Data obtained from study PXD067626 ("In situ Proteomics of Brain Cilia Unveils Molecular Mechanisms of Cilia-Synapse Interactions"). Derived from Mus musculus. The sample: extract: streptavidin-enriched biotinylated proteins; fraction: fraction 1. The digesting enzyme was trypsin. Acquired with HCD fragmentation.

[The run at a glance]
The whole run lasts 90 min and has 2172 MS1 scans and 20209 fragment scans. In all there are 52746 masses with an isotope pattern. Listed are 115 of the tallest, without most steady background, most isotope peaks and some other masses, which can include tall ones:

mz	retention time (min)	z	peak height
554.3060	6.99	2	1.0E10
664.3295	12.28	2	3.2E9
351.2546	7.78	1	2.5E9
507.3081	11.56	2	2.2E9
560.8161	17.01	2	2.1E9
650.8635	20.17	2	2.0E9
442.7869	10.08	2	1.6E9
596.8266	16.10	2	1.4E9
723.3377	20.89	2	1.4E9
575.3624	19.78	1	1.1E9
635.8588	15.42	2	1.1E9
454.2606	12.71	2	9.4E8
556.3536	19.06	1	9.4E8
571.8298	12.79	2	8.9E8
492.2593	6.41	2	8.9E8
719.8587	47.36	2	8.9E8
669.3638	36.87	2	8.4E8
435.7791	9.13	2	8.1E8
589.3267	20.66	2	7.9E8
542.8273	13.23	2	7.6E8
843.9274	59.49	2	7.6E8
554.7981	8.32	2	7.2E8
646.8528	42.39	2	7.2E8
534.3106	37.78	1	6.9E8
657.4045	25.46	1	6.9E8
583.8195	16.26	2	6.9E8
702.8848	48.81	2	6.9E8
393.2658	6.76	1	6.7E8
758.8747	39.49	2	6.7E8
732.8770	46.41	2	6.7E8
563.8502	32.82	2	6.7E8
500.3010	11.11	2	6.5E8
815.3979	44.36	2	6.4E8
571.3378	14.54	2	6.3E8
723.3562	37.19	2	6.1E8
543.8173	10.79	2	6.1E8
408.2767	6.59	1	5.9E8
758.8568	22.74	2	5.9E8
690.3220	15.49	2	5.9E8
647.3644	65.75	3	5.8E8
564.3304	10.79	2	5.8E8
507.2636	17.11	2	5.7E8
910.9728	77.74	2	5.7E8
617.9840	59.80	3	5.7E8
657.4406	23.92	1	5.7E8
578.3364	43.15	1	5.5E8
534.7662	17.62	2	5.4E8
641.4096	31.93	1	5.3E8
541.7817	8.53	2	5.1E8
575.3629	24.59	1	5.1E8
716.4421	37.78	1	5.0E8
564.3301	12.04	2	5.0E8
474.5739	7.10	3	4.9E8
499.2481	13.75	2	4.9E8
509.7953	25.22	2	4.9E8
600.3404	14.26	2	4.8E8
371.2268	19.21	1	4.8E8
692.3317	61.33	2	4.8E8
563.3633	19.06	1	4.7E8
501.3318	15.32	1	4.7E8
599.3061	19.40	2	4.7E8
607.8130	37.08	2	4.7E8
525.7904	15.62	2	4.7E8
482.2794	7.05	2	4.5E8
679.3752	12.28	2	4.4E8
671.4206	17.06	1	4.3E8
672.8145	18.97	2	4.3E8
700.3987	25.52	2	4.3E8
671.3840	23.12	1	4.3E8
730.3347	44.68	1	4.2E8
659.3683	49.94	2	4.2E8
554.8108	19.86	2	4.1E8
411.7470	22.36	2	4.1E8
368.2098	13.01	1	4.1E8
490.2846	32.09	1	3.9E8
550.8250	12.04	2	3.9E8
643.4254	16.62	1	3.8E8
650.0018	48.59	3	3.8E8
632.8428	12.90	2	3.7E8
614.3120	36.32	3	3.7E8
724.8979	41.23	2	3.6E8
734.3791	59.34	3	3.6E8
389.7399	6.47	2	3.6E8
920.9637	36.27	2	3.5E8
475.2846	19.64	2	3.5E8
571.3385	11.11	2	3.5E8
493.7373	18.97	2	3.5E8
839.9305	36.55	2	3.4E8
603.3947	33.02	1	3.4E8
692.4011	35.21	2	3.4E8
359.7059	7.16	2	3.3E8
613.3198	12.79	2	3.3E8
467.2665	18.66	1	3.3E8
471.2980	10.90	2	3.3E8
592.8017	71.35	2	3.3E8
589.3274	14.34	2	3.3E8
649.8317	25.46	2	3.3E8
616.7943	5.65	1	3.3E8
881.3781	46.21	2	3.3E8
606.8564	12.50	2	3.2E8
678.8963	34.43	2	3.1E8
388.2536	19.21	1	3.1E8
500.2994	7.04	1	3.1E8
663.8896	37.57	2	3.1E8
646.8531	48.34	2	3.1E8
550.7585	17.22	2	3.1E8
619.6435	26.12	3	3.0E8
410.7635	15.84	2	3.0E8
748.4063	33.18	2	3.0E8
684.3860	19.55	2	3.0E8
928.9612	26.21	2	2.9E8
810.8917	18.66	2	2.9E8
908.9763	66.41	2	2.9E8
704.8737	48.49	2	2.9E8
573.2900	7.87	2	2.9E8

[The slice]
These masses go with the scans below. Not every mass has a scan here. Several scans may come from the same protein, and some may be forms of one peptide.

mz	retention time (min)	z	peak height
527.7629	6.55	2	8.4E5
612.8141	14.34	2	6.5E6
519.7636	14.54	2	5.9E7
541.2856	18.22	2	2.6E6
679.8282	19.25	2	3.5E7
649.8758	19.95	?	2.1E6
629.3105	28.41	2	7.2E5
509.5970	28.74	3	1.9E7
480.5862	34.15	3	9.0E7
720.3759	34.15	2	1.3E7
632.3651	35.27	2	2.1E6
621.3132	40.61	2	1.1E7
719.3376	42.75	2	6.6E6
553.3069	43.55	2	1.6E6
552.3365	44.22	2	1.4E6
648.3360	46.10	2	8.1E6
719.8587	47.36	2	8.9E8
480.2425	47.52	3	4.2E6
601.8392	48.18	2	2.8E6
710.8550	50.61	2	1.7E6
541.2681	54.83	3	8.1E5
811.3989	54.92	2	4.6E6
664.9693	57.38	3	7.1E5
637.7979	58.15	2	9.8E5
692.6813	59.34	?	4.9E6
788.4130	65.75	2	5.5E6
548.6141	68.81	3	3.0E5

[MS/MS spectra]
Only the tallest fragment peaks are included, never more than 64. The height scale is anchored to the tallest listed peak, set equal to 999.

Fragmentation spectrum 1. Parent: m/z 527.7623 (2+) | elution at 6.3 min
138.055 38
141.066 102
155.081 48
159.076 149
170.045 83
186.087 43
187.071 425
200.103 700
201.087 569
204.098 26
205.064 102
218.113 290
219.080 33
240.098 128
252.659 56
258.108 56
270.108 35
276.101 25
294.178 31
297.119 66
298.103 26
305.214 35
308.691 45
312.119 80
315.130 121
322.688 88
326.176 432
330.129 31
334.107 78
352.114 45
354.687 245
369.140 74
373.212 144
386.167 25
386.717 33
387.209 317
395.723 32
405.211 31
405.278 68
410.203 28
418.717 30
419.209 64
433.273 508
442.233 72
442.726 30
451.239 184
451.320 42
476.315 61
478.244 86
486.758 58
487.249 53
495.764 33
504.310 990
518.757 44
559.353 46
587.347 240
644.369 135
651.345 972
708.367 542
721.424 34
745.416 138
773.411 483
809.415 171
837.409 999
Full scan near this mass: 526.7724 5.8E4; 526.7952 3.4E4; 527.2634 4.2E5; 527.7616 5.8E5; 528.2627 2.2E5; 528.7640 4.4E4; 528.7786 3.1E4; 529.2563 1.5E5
Sequence: [TMTpro]-QAM[Oxidation]GEQA, 98%
From: Propionyl-CoA carboxylase alpha chain, mitochondrial (Pcca, Q91ZA3)
Annotated peaks:
int. GE-CO	159.076
int. GE	187.071
y2-H2O	200.103
y2-NH3	201.087
int. M[Oxidation]G	205.064
y2	218.113
int. AM[Oxidation]	219.080
int. EQ-H2O	240.098
int. EQ	258.108
int. AM[Oxidation]G	276.101
int. GEQ-H2O	297.119
cleaved tag	305.214
int. GEQ	315.130
y3-NH3	330.129
int. M[Oxidation]GE	334.107
y4-H2O	386.167
a1	405.278
b1	433.273
a2	476.315
precursor-CH4SO(2+)	495.764
b2	504.310
precursor-H2O(2+)	518.757
b3-CH4SO	587.347
b4-CH4SO	644.369
b3	651.345
b4	708.367
b5-CH4SO	773.411
a5	809.415
b5	837.409

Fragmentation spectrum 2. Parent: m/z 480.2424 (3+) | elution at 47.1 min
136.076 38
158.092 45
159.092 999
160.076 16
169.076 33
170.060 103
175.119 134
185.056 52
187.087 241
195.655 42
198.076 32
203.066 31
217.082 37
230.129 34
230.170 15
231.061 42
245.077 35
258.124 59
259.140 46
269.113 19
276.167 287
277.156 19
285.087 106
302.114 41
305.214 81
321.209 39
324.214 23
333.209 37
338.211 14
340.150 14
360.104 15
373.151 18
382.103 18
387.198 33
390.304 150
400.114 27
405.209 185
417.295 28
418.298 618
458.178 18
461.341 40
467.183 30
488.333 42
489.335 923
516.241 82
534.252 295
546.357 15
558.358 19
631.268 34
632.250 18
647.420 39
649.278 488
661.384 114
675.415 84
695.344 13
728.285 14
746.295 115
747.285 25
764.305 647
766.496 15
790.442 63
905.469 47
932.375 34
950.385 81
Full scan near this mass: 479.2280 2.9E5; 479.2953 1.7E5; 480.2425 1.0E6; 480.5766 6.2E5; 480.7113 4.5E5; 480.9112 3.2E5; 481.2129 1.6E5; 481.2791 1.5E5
Sequence: [TMTpro]-IAWDDEETR, 99%
From: Propionyl-CoA carboxylase alpha chain, mitochondrial (Pcca, Q91ZA3)
Annotated peaks:
y1-NH3	158.092
imm. W	159.092
y1	175.119
int. DD-CO	203.066
int. DE-CO	217.082
int. AW-CO	230.129
int. DD	231.061
int. DE	245.077
int. AW	258.124
y2-NH3	259.140
y2	276.167
int. WD	302.114
cleaved tag	305.214
int. DDE	360.104
int. AWD	373.151
y3-H2O	387.198
a1	390.304
y3	405.209
b1	418.298
a2	461.341
y7-NH3(2+)	467.183
b2	489.335
y4-H2O	516.241
y4	534.252
y5-H2O	631.268
y5-NH3	632.250
a3	647.420
y5	649.278
b3	675.415
y6-H2O	746.295
y6-NH3	747.285
y6	764.305
b4	790.442
b5	905.469
y7-H2O	932.375
y7	950.385

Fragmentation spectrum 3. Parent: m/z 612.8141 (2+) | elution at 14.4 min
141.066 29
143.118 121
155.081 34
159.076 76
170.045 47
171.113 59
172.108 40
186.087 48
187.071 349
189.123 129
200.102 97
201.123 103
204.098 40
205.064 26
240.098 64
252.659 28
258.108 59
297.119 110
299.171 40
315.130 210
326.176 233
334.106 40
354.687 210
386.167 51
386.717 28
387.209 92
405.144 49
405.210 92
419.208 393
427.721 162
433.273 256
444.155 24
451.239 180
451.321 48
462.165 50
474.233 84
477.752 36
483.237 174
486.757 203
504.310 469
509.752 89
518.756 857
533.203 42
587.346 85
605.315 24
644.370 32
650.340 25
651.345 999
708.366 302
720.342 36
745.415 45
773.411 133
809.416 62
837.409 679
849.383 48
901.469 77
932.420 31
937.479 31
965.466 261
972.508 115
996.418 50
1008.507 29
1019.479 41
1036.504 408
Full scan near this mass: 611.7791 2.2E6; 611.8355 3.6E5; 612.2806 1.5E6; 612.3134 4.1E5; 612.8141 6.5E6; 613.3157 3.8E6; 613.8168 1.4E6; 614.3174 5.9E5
Relative to scan 1, this peptide measures about 170.10 Da heavier. Shared peaks include that scan's b1, b2, b3, b4 and b5.
Sequence: [TMTpro]-QAM[Oxidation]GEQAVA, 99%
From: Propionyl-CoA carboxylase alpha chain, mitochondrial (Pcca, Q91ZA3)
Annotated peaks:
y2-H2O	171.113
y2	189.123
int. GEQ-H2O	297.119
int. QAV	299.171
int. GEQ	315.130
int. M[Oxidation]GE	334.106
int. GEQA	386.167
int. AM[Oxidation]GE	405.144
b1	433.273
int. M[Oxidation]GEQ	462.165
b2	504.310
b3-CH4SO	587.346
b4-CH4SO	644.370
b3	651.345
b4	708.366
b5-CH4SO	773.411
a5	809.416
b5	837.409
b6-CH4SO	901.469
a6	937.479
b6	965.466
b7-CH4SO	972.508
a7	1008.507
b7-NH3	1019.479
b7	1036.504

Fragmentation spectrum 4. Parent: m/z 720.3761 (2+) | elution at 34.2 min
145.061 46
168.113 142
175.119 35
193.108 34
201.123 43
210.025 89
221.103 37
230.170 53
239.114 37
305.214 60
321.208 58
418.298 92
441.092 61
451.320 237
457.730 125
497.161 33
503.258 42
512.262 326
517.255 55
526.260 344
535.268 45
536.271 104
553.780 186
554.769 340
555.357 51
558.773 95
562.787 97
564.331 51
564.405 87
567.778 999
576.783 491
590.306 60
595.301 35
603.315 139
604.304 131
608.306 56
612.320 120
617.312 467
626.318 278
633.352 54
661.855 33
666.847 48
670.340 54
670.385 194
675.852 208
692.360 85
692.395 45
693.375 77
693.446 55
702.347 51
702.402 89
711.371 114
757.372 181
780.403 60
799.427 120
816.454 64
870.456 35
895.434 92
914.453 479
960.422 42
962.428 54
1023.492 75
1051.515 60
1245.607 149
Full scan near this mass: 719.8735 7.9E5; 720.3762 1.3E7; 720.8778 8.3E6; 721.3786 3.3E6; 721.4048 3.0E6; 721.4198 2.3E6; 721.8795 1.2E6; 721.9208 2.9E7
Sequence: [TMTpro]-LHDEDHTVVA, 99%
From: Propionyl-CoA carboxylase alpha chain, mitochondrial (Pcca, Q91ZA3)
Annotated peaks:
int. TV	201.123
int. HT-H2O	221.103
int. HT	239.114
cleaved tag	305.214
b1	418.298
b5(2+)	457.730
int. HDED	497.161
b6-H2O(2+)	517.255
b6(2+)	526.260
b2	555.357
b7-H2O(2+)	567.778
b7(2+)	576.783
b8-H2O(2+)	617.312
b8(2+)	626.318
b9-H2O(2+)	666.847
b3	670.385
b9(2+)	675.852
precursor-H2O(2+)	711.371
b4	799.427
b5	914.453
b6	1051.515

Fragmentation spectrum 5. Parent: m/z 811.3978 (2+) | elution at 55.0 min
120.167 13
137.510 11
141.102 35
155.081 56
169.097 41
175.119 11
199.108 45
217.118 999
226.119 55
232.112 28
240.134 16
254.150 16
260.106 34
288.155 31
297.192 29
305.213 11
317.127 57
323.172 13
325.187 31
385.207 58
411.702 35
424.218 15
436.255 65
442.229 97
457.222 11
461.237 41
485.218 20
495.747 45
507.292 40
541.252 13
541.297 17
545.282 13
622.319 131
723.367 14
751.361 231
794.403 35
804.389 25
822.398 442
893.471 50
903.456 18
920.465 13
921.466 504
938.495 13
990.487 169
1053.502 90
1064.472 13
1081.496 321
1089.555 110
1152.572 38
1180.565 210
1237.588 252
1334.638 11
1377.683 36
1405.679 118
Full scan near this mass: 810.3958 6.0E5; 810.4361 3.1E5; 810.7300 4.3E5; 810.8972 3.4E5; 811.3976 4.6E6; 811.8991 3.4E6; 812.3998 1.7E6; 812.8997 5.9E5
Sequence: [TMTpro]-MADEAVC[Carbamidomethyl]VGPAPT, 99%
From: Propionyl-CoA carboxylase alpha chain, mitochondrial (Pcca, Q91ZA3)
Annotated peaks:
int. PA-CO	141.102
int. GP	155.081
int. PA	169.097
y2-H2O	199.108
y2	217.118
int. GPA	226.119
int. VC[Carbamidomethyl]-CO	232.112
int. VGP	254.150
int. VC[Carbamidomethyl]	260.106
y3	288.155
cleaved tag	305.213
int. C[Carbamidomethyl]VG	317.127
int. GPAP	323.172
int. VGPA	325.187
y4	385.207
y5-H2O	424.218
b1	436.255
y5	442.229
b2	507.292
y6	541.297
b3	622.319
a4	723.367
b4	751.361
a5	794.403
b5-H2O	804.389
b5	822.398
a6	893.471
b6-H2O	903.456
b6	921.466
a7	1053.502
b7	1081.496
a8	1152.572
b8	1180.565
b9	1237.588
b10	1334.638
a11	1377.683
b11	1405.679

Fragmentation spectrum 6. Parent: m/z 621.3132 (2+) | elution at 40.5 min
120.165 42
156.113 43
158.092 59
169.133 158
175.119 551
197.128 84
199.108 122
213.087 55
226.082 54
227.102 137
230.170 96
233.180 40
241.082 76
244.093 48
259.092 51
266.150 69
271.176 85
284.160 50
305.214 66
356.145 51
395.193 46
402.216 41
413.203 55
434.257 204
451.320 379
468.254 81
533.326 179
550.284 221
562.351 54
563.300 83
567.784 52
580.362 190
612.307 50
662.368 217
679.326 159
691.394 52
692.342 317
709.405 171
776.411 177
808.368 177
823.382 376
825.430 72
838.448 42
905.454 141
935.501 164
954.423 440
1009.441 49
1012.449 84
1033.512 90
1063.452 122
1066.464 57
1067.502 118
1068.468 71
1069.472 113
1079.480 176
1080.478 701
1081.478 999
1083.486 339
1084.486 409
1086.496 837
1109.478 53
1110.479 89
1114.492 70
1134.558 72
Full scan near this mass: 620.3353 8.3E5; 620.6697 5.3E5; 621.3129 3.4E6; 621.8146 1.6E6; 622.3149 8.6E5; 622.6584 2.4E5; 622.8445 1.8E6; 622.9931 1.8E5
Sequence: [TMTpro]-EEEMMIR, 99%
From: Splicing factor, proline- and glutamine-rich (Sfpq, Q8VIJ6)
Annotated peaks:
y1-NH3	158.092
y1	175.119
y2-NH3	271.176
cleaved tag	305.214
y3-NH3	402.216
b1	434.257
y4	550.284
b2	563.300
precursor-H2O(2+)	612.307
y5	679.326
b3	692.342
y6	808.368
b4	823.382
b5	954.423
b6	1067.502

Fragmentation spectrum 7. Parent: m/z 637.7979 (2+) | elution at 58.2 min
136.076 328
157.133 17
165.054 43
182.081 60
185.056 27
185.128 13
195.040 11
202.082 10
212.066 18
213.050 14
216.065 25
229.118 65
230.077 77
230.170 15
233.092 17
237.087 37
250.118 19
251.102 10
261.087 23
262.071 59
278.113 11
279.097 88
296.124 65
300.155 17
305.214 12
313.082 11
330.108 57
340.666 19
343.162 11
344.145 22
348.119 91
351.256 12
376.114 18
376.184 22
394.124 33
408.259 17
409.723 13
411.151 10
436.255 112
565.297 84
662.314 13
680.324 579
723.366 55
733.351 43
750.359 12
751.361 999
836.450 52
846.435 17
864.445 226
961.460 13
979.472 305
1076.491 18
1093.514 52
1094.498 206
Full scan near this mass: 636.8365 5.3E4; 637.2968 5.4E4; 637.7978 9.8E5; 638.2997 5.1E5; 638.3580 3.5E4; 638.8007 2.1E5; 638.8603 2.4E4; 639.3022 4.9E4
Sequence: [TMTpro]-MEDALDNY, 99%
From: Propionyl-CoA carboxylase alpha chain, mitochondrial (Pcca, Q91ZA3)
Annotated peaks:
imm. Y	136.076
int. AL-CO	157.133
y1	182.081
int. AL	185.128
int. DN-CO	202.082
int. LD	229.118
int. DN	230.077
y2-H2O	278.113
y2-NH3	279.097
y2	296.124
int. DAL	300.155
cleaved tag	305.214
int. LDN	343.162
y3-NH3	394.124
a1	408.259
y3	411.151
b1	436.255
b2	565.297
b3-H2O	662.314
b3	680.324
a4	723.366
b4-H2O	733.351
b4	751.361
a5	836.450
b5-H2O	846.435
b5	864.445
b6-H2O	961.460
b6	979.472
b7-NH3	1076.491
b7	1093.514

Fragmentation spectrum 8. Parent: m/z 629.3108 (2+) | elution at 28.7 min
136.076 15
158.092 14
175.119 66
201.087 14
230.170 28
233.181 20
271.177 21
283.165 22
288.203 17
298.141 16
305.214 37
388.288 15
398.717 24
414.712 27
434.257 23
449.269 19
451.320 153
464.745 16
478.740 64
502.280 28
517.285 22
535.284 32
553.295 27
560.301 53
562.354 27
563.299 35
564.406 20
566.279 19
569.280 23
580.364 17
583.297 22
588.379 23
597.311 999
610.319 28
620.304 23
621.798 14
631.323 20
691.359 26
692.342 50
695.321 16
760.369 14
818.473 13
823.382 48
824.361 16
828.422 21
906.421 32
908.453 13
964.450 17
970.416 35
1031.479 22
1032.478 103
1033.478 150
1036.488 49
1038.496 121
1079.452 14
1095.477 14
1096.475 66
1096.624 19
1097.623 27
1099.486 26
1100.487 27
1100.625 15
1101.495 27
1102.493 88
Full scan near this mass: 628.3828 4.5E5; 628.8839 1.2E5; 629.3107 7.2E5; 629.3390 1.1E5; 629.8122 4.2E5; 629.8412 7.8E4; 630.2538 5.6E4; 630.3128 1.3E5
Relative to scan 6, this peptide measures about 16.00 Da heavier. Recurring here: that scan's b1, b2, b3, b4 and y1. Moved by the same mass: that scan's b5 to 970.416, y4 to 566.279, y5 to 695.321, y6 to 824.361.
Sequence: [TMTpro]-EEEMM[Oxidation]IR, 85%
From: Splicing factor, proline- and glutamine-rich (Sfpq, Q8VIJ6)
Annotated peaks:
y1-NH3	158.092
y1	175.119
y2-NH3	271.177
y2	288.203
cleaved tag	305.214
b1	434.257
y4-CH4SO	502.280
b2	563.299
y4	566.279
precursor-CH4SO(2+)	597.311
precursor-H2O(2+)	620.304
y5-CH4SO	631.323
b3	692.342
y5	695.321
y6-CH4SO	760.369
b4	823.382
y6	824.361
b5-CH4SO	906.421
b5	970.416

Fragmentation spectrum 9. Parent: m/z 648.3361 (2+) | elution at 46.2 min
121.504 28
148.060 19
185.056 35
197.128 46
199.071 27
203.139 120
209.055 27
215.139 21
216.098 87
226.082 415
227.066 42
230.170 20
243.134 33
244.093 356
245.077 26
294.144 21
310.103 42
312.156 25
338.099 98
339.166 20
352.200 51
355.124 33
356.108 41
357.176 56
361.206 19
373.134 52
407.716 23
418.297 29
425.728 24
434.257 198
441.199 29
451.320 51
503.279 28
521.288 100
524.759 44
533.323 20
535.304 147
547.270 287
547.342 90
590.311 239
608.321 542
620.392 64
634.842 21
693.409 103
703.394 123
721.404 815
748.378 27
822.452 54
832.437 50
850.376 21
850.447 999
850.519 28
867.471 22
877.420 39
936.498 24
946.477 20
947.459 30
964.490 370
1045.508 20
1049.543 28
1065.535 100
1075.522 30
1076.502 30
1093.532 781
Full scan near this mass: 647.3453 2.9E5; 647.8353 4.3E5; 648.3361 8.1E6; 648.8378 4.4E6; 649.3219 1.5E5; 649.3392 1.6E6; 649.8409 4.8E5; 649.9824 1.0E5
Sequence: [TMTpro]-ESSIENEIA, 99%
From: Calcium/calmodulin-dependent protein kinase type 1D (Camk1d, Q8BW96)
Annotated peaks:
y2	203.139
int. IE-CO	215.139
int. EN-CO	216.098
int. EN-H2O	226.082
int. IE	243.134
int. EN	244.093
int. IEN-H2O	339.166
int. ENE-H2O	355.124
int. IEN	357.176
int. ENE	373.134
b1	434.257
b2-H2O	503.279
b2	521.288
b3-H2O	590.311
b3	608.321
a4	693.409
b4-H2O	703.394
b4	721.404
a5	822.452
b5-H2O	832.437
b5	850.447
a6	936.498
b6-H2O	946.477
b6-NH3	947.459
b6	964.490
a7	1065.535
b7-H2O	1075.522
b7-NH3	1076.502
b7	1093.532

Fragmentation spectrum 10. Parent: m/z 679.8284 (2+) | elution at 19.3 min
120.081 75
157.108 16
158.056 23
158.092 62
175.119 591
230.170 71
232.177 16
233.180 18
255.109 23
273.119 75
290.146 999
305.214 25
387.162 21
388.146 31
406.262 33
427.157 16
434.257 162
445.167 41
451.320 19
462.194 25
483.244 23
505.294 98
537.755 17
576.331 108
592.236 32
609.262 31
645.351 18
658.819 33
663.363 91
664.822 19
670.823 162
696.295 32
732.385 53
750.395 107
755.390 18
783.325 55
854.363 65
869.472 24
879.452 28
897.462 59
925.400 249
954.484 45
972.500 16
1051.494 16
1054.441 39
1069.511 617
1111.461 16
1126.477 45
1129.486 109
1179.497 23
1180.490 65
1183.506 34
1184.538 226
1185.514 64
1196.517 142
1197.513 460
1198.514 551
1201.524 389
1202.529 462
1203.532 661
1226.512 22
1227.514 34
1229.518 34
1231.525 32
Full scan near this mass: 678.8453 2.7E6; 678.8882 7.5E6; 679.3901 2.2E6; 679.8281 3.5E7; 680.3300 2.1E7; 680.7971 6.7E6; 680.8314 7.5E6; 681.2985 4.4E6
Sequence: [TMTpro]-EAASSFGDDR, 99%
From: Propionyl-CoA carboxylase alpha chain, mitochondrial (Pcca, Q91ZA3)
Annotated peaks:
imm. F	120.081
y1-H2O	157.108
y1-NH3	158.092
y1	175.119
y2-NH3	273.119
y2	290.146
cleaved tag	305.214
y3-H2O	387.162
y3-NH3	388.146
a1	406.262
b1	434.257
y4-NH3	445.167
y4	462.194
b2	505.294
b3	576.331
y5-NH3	592.236
y5	609.262
b4-H2O	645.351
b4	663.363
precursor-H2O(2+)	670.823
y6	696.295
b5-H2O	732.385
b5	750.395
y7	783.325
y8	854.363
a6	869.472
b6-H2O	879.452
b6	897.462
y9	925.400
b7	954.484
b8-H2O	1051.494
b8	1069.511
b9	1184.538

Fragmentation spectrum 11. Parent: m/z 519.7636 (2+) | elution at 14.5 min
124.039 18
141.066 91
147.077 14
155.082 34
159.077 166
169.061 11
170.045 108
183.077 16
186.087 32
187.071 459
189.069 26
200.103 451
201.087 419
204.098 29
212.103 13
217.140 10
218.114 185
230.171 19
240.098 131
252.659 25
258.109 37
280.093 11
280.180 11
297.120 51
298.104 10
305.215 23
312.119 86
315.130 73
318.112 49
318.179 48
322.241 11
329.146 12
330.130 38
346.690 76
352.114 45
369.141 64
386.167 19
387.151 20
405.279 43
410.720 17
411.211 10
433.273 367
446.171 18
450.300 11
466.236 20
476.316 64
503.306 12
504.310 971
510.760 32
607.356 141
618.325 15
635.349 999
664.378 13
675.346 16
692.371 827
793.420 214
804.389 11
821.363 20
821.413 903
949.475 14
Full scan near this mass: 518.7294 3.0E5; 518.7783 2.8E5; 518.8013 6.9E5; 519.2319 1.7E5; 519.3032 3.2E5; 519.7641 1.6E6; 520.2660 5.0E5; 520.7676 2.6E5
Relative to scan 1, this peptide measures about 16.00 Da lighter. Recurring here: that scan's b1, b2 and y2. Shifted by that mass: that scan's b3 to 635.349, b4 to 692.371, b5 to 821.413.
Sequence: [TMTpro]-QAMGEQA, 99%
From: Propionyl-CoA carboxylase alpha chain, mitochondrial (Pcca, Q91ZA3)
Annotated peaks:
int. GE-CO	159.077
int. GE-H2O	169.061
int. GE	187.071
int. MG	189.069
y2-H2O	200.103
y2-NH3	201.087
y2	218.114
int. EQ-H2O	240.098
int. EQ	258.109
int. GEQ-H2O	297.120
cleaved tag	305.215
int. GEQ	315.130
int. MGE	318.112
y3-H2O	329.146
y3-NH3	330.130
y4-H2O	386.167
y4-NH3	387.151
a1	405.279
b1	433.273
int. MGEQ	446.171
a2	476.316
b2	504.310
precursor-H2O(2+)	510.760
a3	607.356
b3-NH3	618.325
b3	635.349
a4	664.378
b4-NH3	675.346
b4	692.371
a5	793.420
b5-NH3	804.389
b5	821.413
b6	949.475

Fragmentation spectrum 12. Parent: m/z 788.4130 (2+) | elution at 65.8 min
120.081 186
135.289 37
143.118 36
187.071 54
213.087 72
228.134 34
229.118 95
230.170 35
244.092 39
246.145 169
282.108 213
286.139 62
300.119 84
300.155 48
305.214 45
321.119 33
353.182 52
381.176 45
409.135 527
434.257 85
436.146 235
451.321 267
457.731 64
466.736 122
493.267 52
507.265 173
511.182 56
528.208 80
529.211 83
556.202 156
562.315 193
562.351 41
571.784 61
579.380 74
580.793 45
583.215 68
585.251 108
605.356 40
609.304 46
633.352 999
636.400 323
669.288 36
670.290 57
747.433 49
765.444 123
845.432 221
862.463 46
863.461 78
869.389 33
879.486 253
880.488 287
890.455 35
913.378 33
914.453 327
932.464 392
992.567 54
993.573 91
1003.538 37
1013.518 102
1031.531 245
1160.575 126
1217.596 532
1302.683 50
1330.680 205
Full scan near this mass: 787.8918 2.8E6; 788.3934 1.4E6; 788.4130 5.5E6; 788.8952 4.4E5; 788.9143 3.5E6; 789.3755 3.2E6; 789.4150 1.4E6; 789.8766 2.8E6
Sequence: [TMTpro]-EQAPDSVEGLLN, 99%
From: CYFIP-related Rac1 interactor A (Cyria, Q8BHZ0)
Annotated peaks:
int. EG	187.071
int. PD	213.087
y2-H2O	228.134
y2-NH3	229.118
y2	246.145
int. PDS-H2O	282.108
int. VEG	286.139
int. PDS	300.119
int. EGL	300.155
cleaved tag	305.214
b1	434.257
b2	562.315
int. PDSVEG	585.251
a3	605.356
b3	633.352
b5	845.432
b6-H2O	914.453
b6	932.464
a7	1003.538
b7-H2O	1013.518
b7	1031.531
b8	1160.575
b9	1217.596
a10	1302.683
b10	1330.680

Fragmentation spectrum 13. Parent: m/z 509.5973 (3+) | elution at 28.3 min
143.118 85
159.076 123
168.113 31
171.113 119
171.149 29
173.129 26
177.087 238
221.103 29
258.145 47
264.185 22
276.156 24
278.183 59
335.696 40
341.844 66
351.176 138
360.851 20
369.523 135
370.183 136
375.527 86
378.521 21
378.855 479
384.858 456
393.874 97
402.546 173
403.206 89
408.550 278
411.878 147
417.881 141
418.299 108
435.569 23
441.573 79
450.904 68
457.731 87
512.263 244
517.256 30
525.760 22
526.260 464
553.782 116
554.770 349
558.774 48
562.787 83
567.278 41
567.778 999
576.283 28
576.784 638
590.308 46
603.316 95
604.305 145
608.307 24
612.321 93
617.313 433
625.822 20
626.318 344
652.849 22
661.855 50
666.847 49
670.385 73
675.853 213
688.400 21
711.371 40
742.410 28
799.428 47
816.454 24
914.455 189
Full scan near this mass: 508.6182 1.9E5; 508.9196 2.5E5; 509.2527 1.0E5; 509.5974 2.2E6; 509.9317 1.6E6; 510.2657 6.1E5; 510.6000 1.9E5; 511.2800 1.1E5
Against scan 4, the neutral mass is about 87.03 Da heavier. Shared peaks include scan 4's b3, b4, b5, b5(2+), b6(2+), b7(2+), b8(2+) and b9(2+).
Sequence: [TMTpro]-LHDEDHTVVAS, 99%
From: Propionyl-CoA carboxylase alpha chain, mitochondrial (Pcca, Q91ZA3)
Annotated peaks:
int. VA-CO	143.118
y2-H2O	159.076
int. VA	171.113
y2	177.087
y3-H2O	258.145
y3	276.156
b2(2+)	278.183
b3(2+)	335.696
b1	418.299
b5(2+)	457.731
b6-H2O(2+)	517.256
b6(2+)	526.260
b7-H2O(2+)	567.778
b7(2+)	576.784
b8-H2O(2+)	617.313
b8(2+)	626.318
b9-H2O(2+)	666.847
b3	670.385
b9(2+)	675.853
b10(2+)	711.371
b4	799.428
b5	914.455

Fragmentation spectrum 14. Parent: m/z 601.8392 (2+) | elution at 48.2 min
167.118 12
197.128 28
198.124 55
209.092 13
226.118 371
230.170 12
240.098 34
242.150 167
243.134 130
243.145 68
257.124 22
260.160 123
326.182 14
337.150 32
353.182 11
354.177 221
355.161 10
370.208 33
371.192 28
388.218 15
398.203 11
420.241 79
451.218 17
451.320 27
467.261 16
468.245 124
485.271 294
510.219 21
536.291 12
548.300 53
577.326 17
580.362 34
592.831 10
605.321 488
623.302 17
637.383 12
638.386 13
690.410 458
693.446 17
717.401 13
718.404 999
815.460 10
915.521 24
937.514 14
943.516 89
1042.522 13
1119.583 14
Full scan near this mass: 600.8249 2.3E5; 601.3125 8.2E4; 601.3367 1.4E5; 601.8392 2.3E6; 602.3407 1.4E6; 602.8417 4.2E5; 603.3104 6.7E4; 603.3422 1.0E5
Sequence: [TMTpro]-DQGIPQQL, 99%
From: Protein stum homolog (Stum, Q0VBF8)
Annotated peaks:
int. PQ-CO	198.124
int. PQ	226.118
y2-H2O	242.150
y2-NH3	243.134
int. QQ	257.124
y2	260.160
int. PQQ	354.177
y3-H2O	370.208
y3-NH3	371.192
y3	388.218
b1	420.241
y4-H2O	467.261
y4-NH3	468.245
y4	485.271
b2	548.300
a3	577.326
precursor-H2O(2+)	592.831
b3	605.321
a4	690.410
b4	718.404
b5	815.460
a6	915.521
b6	943.516

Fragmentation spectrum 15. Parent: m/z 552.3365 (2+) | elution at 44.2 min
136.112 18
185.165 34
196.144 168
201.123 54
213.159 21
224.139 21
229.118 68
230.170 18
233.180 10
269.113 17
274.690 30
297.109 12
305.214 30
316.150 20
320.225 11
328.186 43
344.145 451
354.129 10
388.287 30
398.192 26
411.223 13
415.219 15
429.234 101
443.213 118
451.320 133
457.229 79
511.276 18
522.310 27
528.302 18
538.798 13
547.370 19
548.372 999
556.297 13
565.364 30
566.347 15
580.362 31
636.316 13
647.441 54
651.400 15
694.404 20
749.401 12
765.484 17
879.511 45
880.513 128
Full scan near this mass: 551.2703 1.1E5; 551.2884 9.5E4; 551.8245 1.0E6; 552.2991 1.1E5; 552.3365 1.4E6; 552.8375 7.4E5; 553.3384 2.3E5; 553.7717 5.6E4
Sequence: IDDLVPK[TMTpro], 95%
From: Alpha-1,3/1,6-mannosyltransferase ALG2 (Alg2, Q9DBE8)
Annotated peaks:
int. LV-CO	185.165
a2	201.123
int. LV	213.159
b2	229.118
cleaved tag	305.214
a3	316.150
int. DLV	328.186
b3	344.145
a4	429.234
int. DDLV	443.213
y1	451.320
b4	457.229
a5	528.302
y2	548.372
b5	556.297
y3	647.441

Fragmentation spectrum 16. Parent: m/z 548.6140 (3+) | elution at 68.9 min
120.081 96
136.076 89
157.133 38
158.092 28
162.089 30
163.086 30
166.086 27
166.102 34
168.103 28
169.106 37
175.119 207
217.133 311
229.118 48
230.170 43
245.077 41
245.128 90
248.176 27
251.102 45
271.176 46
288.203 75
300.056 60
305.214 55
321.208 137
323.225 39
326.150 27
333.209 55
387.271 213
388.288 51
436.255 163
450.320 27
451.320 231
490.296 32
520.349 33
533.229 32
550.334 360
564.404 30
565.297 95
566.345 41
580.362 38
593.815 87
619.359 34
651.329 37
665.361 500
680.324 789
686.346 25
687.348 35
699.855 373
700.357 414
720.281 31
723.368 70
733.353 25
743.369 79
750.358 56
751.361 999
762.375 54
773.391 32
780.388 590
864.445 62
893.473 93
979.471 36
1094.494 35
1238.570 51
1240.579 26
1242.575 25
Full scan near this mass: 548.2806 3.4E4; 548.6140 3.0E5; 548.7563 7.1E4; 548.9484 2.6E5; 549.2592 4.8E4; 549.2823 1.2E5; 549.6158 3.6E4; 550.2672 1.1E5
Compared with scan 7, this peptide measures about 369.24 Da heavier. Shared peaks include that scan's b1, b2, b3, b4, b5 and b6. Moved by the same mass: that scan's y2 to 665.361 (y5 here), y3 to 780.388 (y6 here).
Sequence: [TMTpro]-MEDALDN[Deamidated]YVIR, 99%
From: Propionyl-CoA carboxylase alpha chain, mitochondrial (Pcca, Q91ZA3)
Annotated peaks:
imm. Y	136.076
y1-NH3	158.092
y1	175.119
int. LD	229.118
int. ED	245.077
y2-NH3	271.176
y2	288.203
cleaved tag	305.214
y3	387.271
b1	436.255
y4	550.334
b2	565.297
y5	665.361
b3	680.324
a4	723.368
b4-H2O	733.353
b4	751.361
y6-H2O	762.375
y6	780.388
b5	864.445
y7	893.473
b6	979.471
b7	1094.494

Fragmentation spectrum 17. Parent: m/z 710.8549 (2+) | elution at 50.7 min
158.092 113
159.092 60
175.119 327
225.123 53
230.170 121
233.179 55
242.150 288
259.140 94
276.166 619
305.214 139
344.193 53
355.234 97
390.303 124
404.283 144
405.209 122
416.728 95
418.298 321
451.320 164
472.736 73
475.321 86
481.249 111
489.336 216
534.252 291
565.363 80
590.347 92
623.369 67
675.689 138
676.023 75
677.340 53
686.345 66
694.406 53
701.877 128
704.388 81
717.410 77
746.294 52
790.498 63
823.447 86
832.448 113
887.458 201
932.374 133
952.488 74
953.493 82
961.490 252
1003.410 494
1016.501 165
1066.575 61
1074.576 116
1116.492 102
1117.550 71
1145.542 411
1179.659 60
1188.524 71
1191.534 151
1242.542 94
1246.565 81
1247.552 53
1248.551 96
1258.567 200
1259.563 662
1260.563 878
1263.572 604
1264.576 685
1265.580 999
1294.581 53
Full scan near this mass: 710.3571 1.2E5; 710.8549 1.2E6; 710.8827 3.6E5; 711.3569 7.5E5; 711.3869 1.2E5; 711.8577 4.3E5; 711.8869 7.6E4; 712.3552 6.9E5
Sequence: [TMTpro]-IAWDD[Dehydrated]EETR, 45%; [TMTpro]-IAWD[Dehydrated]DEETR, 45%
The peaks do not settle the modification site.
From: Propionyl-CoA carboxylase alpha chain, mitochondrial (Pcca, Q91ZA3)
Annotated peaks for the leading candidate:
y1-NH3	158.092
imm. W	159.092
y1	175.119
y2-NH3	259.140
y2	276.166
cleaved tag	305.214
a1	390.303
y3	405.209
b1	418.298
b2	489.336
y4	534.252
y6	746.294
b5	887.458
y7	932.374
y8	1003.410
b6	1016.501
a7	1117.550
b7	1145.542

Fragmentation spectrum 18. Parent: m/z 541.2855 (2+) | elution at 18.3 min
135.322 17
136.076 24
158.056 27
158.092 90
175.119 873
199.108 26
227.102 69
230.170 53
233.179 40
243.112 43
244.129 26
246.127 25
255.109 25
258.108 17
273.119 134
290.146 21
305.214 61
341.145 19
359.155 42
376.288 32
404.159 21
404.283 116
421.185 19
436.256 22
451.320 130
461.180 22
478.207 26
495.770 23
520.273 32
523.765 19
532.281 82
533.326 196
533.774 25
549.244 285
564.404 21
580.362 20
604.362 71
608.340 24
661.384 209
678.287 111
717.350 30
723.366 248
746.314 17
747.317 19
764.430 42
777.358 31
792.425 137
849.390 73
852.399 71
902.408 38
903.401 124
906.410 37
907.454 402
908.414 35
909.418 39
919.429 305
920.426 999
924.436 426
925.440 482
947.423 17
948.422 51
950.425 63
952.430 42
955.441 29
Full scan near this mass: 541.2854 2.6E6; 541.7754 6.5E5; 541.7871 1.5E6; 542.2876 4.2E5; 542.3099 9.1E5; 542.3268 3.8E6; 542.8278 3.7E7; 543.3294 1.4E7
Sequence: [TMTpro]-VEAGMDR, 99%
From: Afadin (Afdn, Q9QZQ1)
Annotated peaks:
y1-NH3	158.092
y1	175.119
int. EAG	258.108
y2-NH3	273.119
y2	290.146
cleaved tag	305.214
a1	376.288
y3-NH3	404.159
b1	404.283
y3	421.185
y4-NH3	461.180
y4	478.207
precursor-H2O(2+)	532.281
b2	533.326
y5	549.244
b3	604.362
b4	661.384
y6	678.287
a5	764.430
b5	792.425
b6	907.454

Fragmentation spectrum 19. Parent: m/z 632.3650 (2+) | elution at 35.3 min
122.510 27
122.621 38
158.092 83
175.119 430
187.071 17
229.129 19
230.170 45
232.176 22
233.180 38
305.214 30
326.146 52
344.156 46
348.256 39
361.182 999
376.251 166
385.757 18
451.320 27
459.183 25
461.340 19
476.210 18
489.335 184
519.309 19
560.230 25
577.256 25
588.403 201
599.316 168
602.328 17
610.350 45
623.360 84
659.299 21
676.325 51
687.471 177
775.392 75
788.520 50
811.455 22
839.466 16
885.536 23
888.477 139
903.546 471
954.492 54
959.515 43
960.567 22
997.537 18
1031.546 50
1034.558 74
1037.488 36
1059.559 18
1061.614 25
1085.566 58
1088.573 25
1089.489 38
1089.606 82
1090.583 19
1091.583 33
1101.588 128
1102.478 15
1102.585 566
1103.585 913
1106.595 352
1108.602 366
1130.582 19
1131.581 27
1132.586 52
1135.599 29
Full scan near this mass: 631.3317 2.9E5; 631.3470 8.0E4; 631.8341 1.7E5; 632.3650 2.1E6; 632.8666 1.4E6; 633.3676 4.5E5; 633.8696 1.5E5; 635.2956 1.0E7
Sequence: [TMTpro]-AIVVTDGER, 99%
From: NADP-dependent malic enzyme (Me1, P06801)
Annotated peaks:
y1-NH3	158.092
y1	175.119
int. GE	187.071
cleaved tag	305.214
y3-NH3	344.156
a1	348.256
y3	361.182
b1	376.251
y4-NH3	459.183
a2	461.340
y4	476.210
b2	489.335
y5-NH3	560.230
y5	577.256
b3	588.403
precursor-H2O(2+)	623.360
y6-NH3	659.299
y6	676.325
b4	687.471
y7	775.392
b5	788.520
b6-H2O	885.536
y8	888.477
b6	903.546
b7	960.567
a8	1061.614
b8	1089.606

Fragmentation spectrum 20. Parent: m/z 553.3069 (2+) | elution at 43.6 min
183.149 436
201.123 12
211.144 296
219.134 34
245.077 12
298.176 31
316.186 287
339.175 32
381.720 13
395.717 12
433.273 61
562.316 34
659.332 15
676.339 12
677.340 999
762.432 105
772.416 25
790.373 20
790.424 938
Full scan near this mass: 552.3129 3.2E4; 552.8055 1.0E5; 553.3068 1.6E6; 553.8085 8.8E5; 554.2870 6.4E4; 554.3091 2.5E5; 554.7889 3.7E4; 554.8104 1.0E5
Sequence: [TMTpro]-QEDIPIS, 99%
From: Propionyl-CoA carboxylase alpha chain, mitochondrial (Pcca, Q91ZA3)
Annotated peaks:
int. IP-CO	183.149
y2-H2O	201.123
int. IP	211.144
y2	219.134
int. ED	245.077
y3-H2O	298.176
y3	316.186
b1	433.273
b2	562.316
b3-H2O	659.332
b3	677.340
a4	762.432
b4-H2O	772.416
b4	790.424

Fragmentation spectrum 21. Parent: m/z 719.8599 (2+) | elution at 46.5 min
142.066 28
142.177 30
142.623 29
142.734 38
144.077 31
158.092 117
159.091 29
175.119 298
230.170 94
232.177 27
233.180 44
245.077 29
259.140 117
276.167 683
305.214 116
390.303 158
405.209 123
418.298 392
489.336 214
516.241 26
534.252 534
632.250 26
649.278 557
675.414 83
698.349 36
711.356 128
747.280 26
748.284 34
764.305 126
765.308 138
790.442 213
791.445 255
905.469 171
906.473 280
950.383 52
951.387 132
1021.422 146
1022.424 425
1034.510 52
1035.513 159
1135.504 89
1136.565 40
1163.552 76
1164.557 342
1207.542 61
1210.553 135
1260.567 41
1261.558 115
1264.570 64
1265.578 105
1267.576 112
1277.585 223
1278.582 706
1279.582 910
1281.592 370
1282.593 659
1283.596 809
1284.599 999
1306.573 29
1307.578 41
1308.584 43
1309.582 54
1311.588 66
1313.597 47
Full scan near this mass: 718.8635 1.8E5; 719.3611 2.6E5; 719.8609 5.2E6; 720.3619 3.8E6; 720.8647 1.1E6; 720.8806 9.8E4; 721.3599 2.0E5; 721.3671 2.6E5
Same neutral mass as scan 2, at another charge. The peaks in common include that scan's b5, y1, y2, y3, y4, y5, y6 and y7.
Sequence: [TMTpro]-IAWDDEETR, 99%
From: Propionyl-CoA carboxylase alpha chain, mitochondrial (Pcca, Q91ZA3)
Annotated peaks:
y1-NH3	158.092
imm. W	159.091
y1	175.119
y2-NH3	259.140
y2	276.167
cleaved tag	305.214
a1	390.303
y3	405.209
b1	418.298
b2	489.336
y4-H2O	516.241
y4	534.252
y5-NH3	632.250
y5	649.278
b3	675.414
y6-NH3	747.280
y6	764.305
b4	790.442
b5	905.469
y7	950.383
y8	1021.422
b6	1034.510
b7	1163.552

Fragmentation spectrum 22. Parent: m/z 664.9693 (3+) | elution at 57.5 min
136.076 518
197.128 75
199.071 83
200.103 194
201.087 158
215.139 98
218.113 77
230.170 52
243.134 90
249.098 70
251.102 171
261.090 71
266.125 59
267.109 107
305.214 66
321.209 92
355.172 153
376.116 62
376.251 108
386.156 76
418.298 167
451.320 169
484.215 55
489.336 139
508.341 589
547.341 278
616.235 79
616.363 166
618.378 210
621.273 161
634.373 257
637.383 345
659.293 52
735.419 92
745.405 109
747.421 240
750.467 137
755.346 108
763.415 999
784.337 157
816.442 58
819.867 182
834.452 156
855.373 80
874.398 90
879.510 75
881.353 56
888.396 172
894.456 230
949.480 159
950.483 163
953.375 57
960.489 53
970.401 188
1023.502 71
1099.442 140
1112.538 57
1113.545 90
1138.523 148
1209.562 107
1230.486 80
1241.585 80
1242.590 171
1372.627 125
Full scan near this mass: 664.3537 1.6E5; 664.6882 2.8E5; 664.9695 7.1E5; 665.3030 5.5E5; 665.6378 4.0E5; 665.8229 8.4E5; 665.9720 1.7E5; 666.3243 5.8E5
Sequence: [TMTpro]-LESEMEDAYHEHQA, 99%
From: Splicing factor, proline- and glutamine-rich (Sfpq, Q8VIJ6)
Annotated peaks:
imm. Y	136.076
y2-H2O	200.103
y2-NH3	201.087
y2	218.113
int. HE-H2O	249.098
int. EM	261.090
int. HQ	266.125
int. HE	267.109
cleaved tag	305.214
y3	355.172
int. MED	376.116
b1	418.298
y4	484.215
b2	547.341
b3-H2O	616.363
y5	621.273
b3	634.373
precursor-NH3(3+)	659.293
a4	735.419
b4-H2O	745.405
b10(2+)	755.346
b4	763.415
y6	784.337
b11(2+)	819.867
y7	855.373
b12(2+)	888.396
b5	894.456
y8-NH3	953.375
y8	970.401
b6	1023.502
y9	1099.442
b7	1138.523
b8	1209.562
y10	1230.486
b9	1372.627

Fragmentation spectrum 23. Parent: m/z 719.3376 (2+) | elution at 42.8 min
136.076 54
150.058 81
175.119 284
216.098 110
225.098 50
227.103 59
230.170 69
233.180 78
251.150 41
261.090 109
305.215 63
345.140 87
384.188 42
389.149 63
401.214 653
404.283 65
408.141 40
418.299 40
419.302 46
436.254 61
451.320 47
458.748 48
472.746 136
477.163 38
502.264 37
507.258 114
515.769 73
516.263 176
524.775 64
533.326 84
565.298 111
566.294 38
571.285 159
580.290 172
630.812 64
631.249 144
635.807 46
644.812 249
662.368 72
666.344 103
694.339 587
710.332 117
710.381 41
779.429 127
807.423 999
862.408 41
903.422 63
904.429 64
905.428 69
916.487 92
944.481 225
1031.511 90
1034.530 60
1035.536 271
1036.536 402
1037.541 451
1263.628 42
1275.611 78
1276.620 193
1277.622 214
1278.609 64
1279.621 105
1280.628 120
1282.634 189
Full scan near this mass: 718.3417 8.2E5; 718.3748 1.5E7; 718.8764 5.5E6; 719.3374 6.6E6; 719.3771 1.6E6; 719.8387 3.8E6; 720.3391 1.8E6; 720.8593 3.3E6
Sequence: [TMTpro]-MEELHSQEM, 99%
From: Splicing factor, proline- and glutamine-rich (Sfpq, Q8VIJ6)
Annotated peaks:
y1	150.058
int. SQ	216.098
int. HS	225.098
int. LH	251.150
y2-H2O	261.090
cleaved tag	305.215
int. SQE	345.140
y3-H2O	389.149
b1	436.254
b5(2+)	472.746
y4-NH3	477.163
b6-H2O(2+)	507.258
b6(2+)	516.263
b2	565.298
b7-H2O(2+)	571.285
b7(2+)	580.290
y5	631.249
b8-H2O(2+)	635.807
b8(2+)	644.812
a3	666.344
b3	694.339
precursor-H2O(2+)	710.332
a4	779.429
b4	807.423
a5	916.487
b5	944.481
b6	1031.511

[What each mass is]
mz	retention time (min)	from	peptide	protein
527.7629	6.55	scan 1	[TMTpro]-QAM[Oxidation]GEQA	Pcca
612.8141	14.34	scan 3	[TMTpro]-QAM[Oxidation]GEQAVA	Pcca
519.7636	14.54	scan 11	[TMTpro]-QAMGEQA	Pcca
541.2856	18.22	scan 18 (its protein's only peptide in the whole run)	[TMTpro]-VEAGMDR	Afdn (rests on one peptide)
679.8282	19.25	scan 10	[TMTpro]-EAASSFGDDR	Pcca
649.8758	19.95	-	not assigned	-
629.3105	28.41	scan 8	[TMTpro]-EEEMM[Oxidation]IR	Sfpq
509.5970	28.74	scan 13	[TMTpro]-LHDEDHTVVAS	Pcca
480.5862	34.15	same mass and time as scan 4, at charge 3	[TMTpro]-LHDEDHTVVA	Pcca
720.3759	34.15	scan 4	[TMTpro]-LHDEDHTVVA	Pcca
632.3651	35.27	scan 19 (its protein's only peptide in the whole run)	[TMTpro]-AIVVTDGER	Me1 (rests on one peptide)
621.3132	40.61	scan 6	[TMTpro]-EEEMMIR	Sfpq
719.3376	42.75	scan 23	[TMTpro]-MEELHSQEM	Sfpq
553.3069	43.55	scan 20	[TMTpro]-QEDIPIS	Pcca
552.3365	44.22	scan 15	IDDLVPK[TMTpro]	Alg2
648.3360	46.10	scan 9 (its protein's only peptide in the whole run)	[TMTpro]-ESSIENEIA	Camk1d (rests on one peptide)
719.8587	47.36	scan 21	[TMTpro]-IAWDDEETR	Pcca
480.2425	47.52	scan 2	[TMTpro]-IAWDDEETR	Pcca
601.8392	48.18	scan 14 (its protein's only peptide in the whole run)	[TMTpro]-DQGIPQQL	Stum (rests on one peptide)
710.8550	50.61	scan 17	[TMTpro]-IAWDD[Dehydrated]EETR (site uncertain)	Pcca
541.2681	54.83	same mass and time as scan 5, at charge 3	[TMTpro]-MADEAVC[Carbamidomethyl]VGPAPT	Pcca
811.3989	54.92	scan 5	[TMTpro]-MADEAVC[Carbamidomethyl]VGPAPT	Pcca
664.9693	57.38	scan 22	[TMTpro]-LESEMEDAYHEHQA	Sfpq
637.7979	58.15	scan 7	[TMTpro]-MEDALDNY	Pcca
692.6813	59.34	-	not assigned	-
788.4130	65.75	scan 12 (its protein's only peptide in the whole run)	[TMTpro]-EQAPDSVEGLLN	Cyria (rests on one peptide)
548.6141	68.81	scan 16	[TMTpro]-MEDALDN[Deamidated]YVIR	Pcca

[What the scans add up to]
- Scans 1, 2, 3, 4, 5, 7, 10, 11, 13, 16, 17, 20 and 21: 10 peptides of Propionyl-CoA carboxylase alpha chain, mitochondrial (Pcca, Q91ZA3). These scans cover residues 101-113, 227-235, 244-253, 310-318, 382-388, 462-472 and 561-571 of its 724 residues.
- Scans 6, 8, 22 and 23: 3 peptides of Splicing factor, proline- and glutamine-rich (Sfpq, Q8VIJ6). These scans cover residues 511-524, 541-549 and 567-573 of its 699 residues.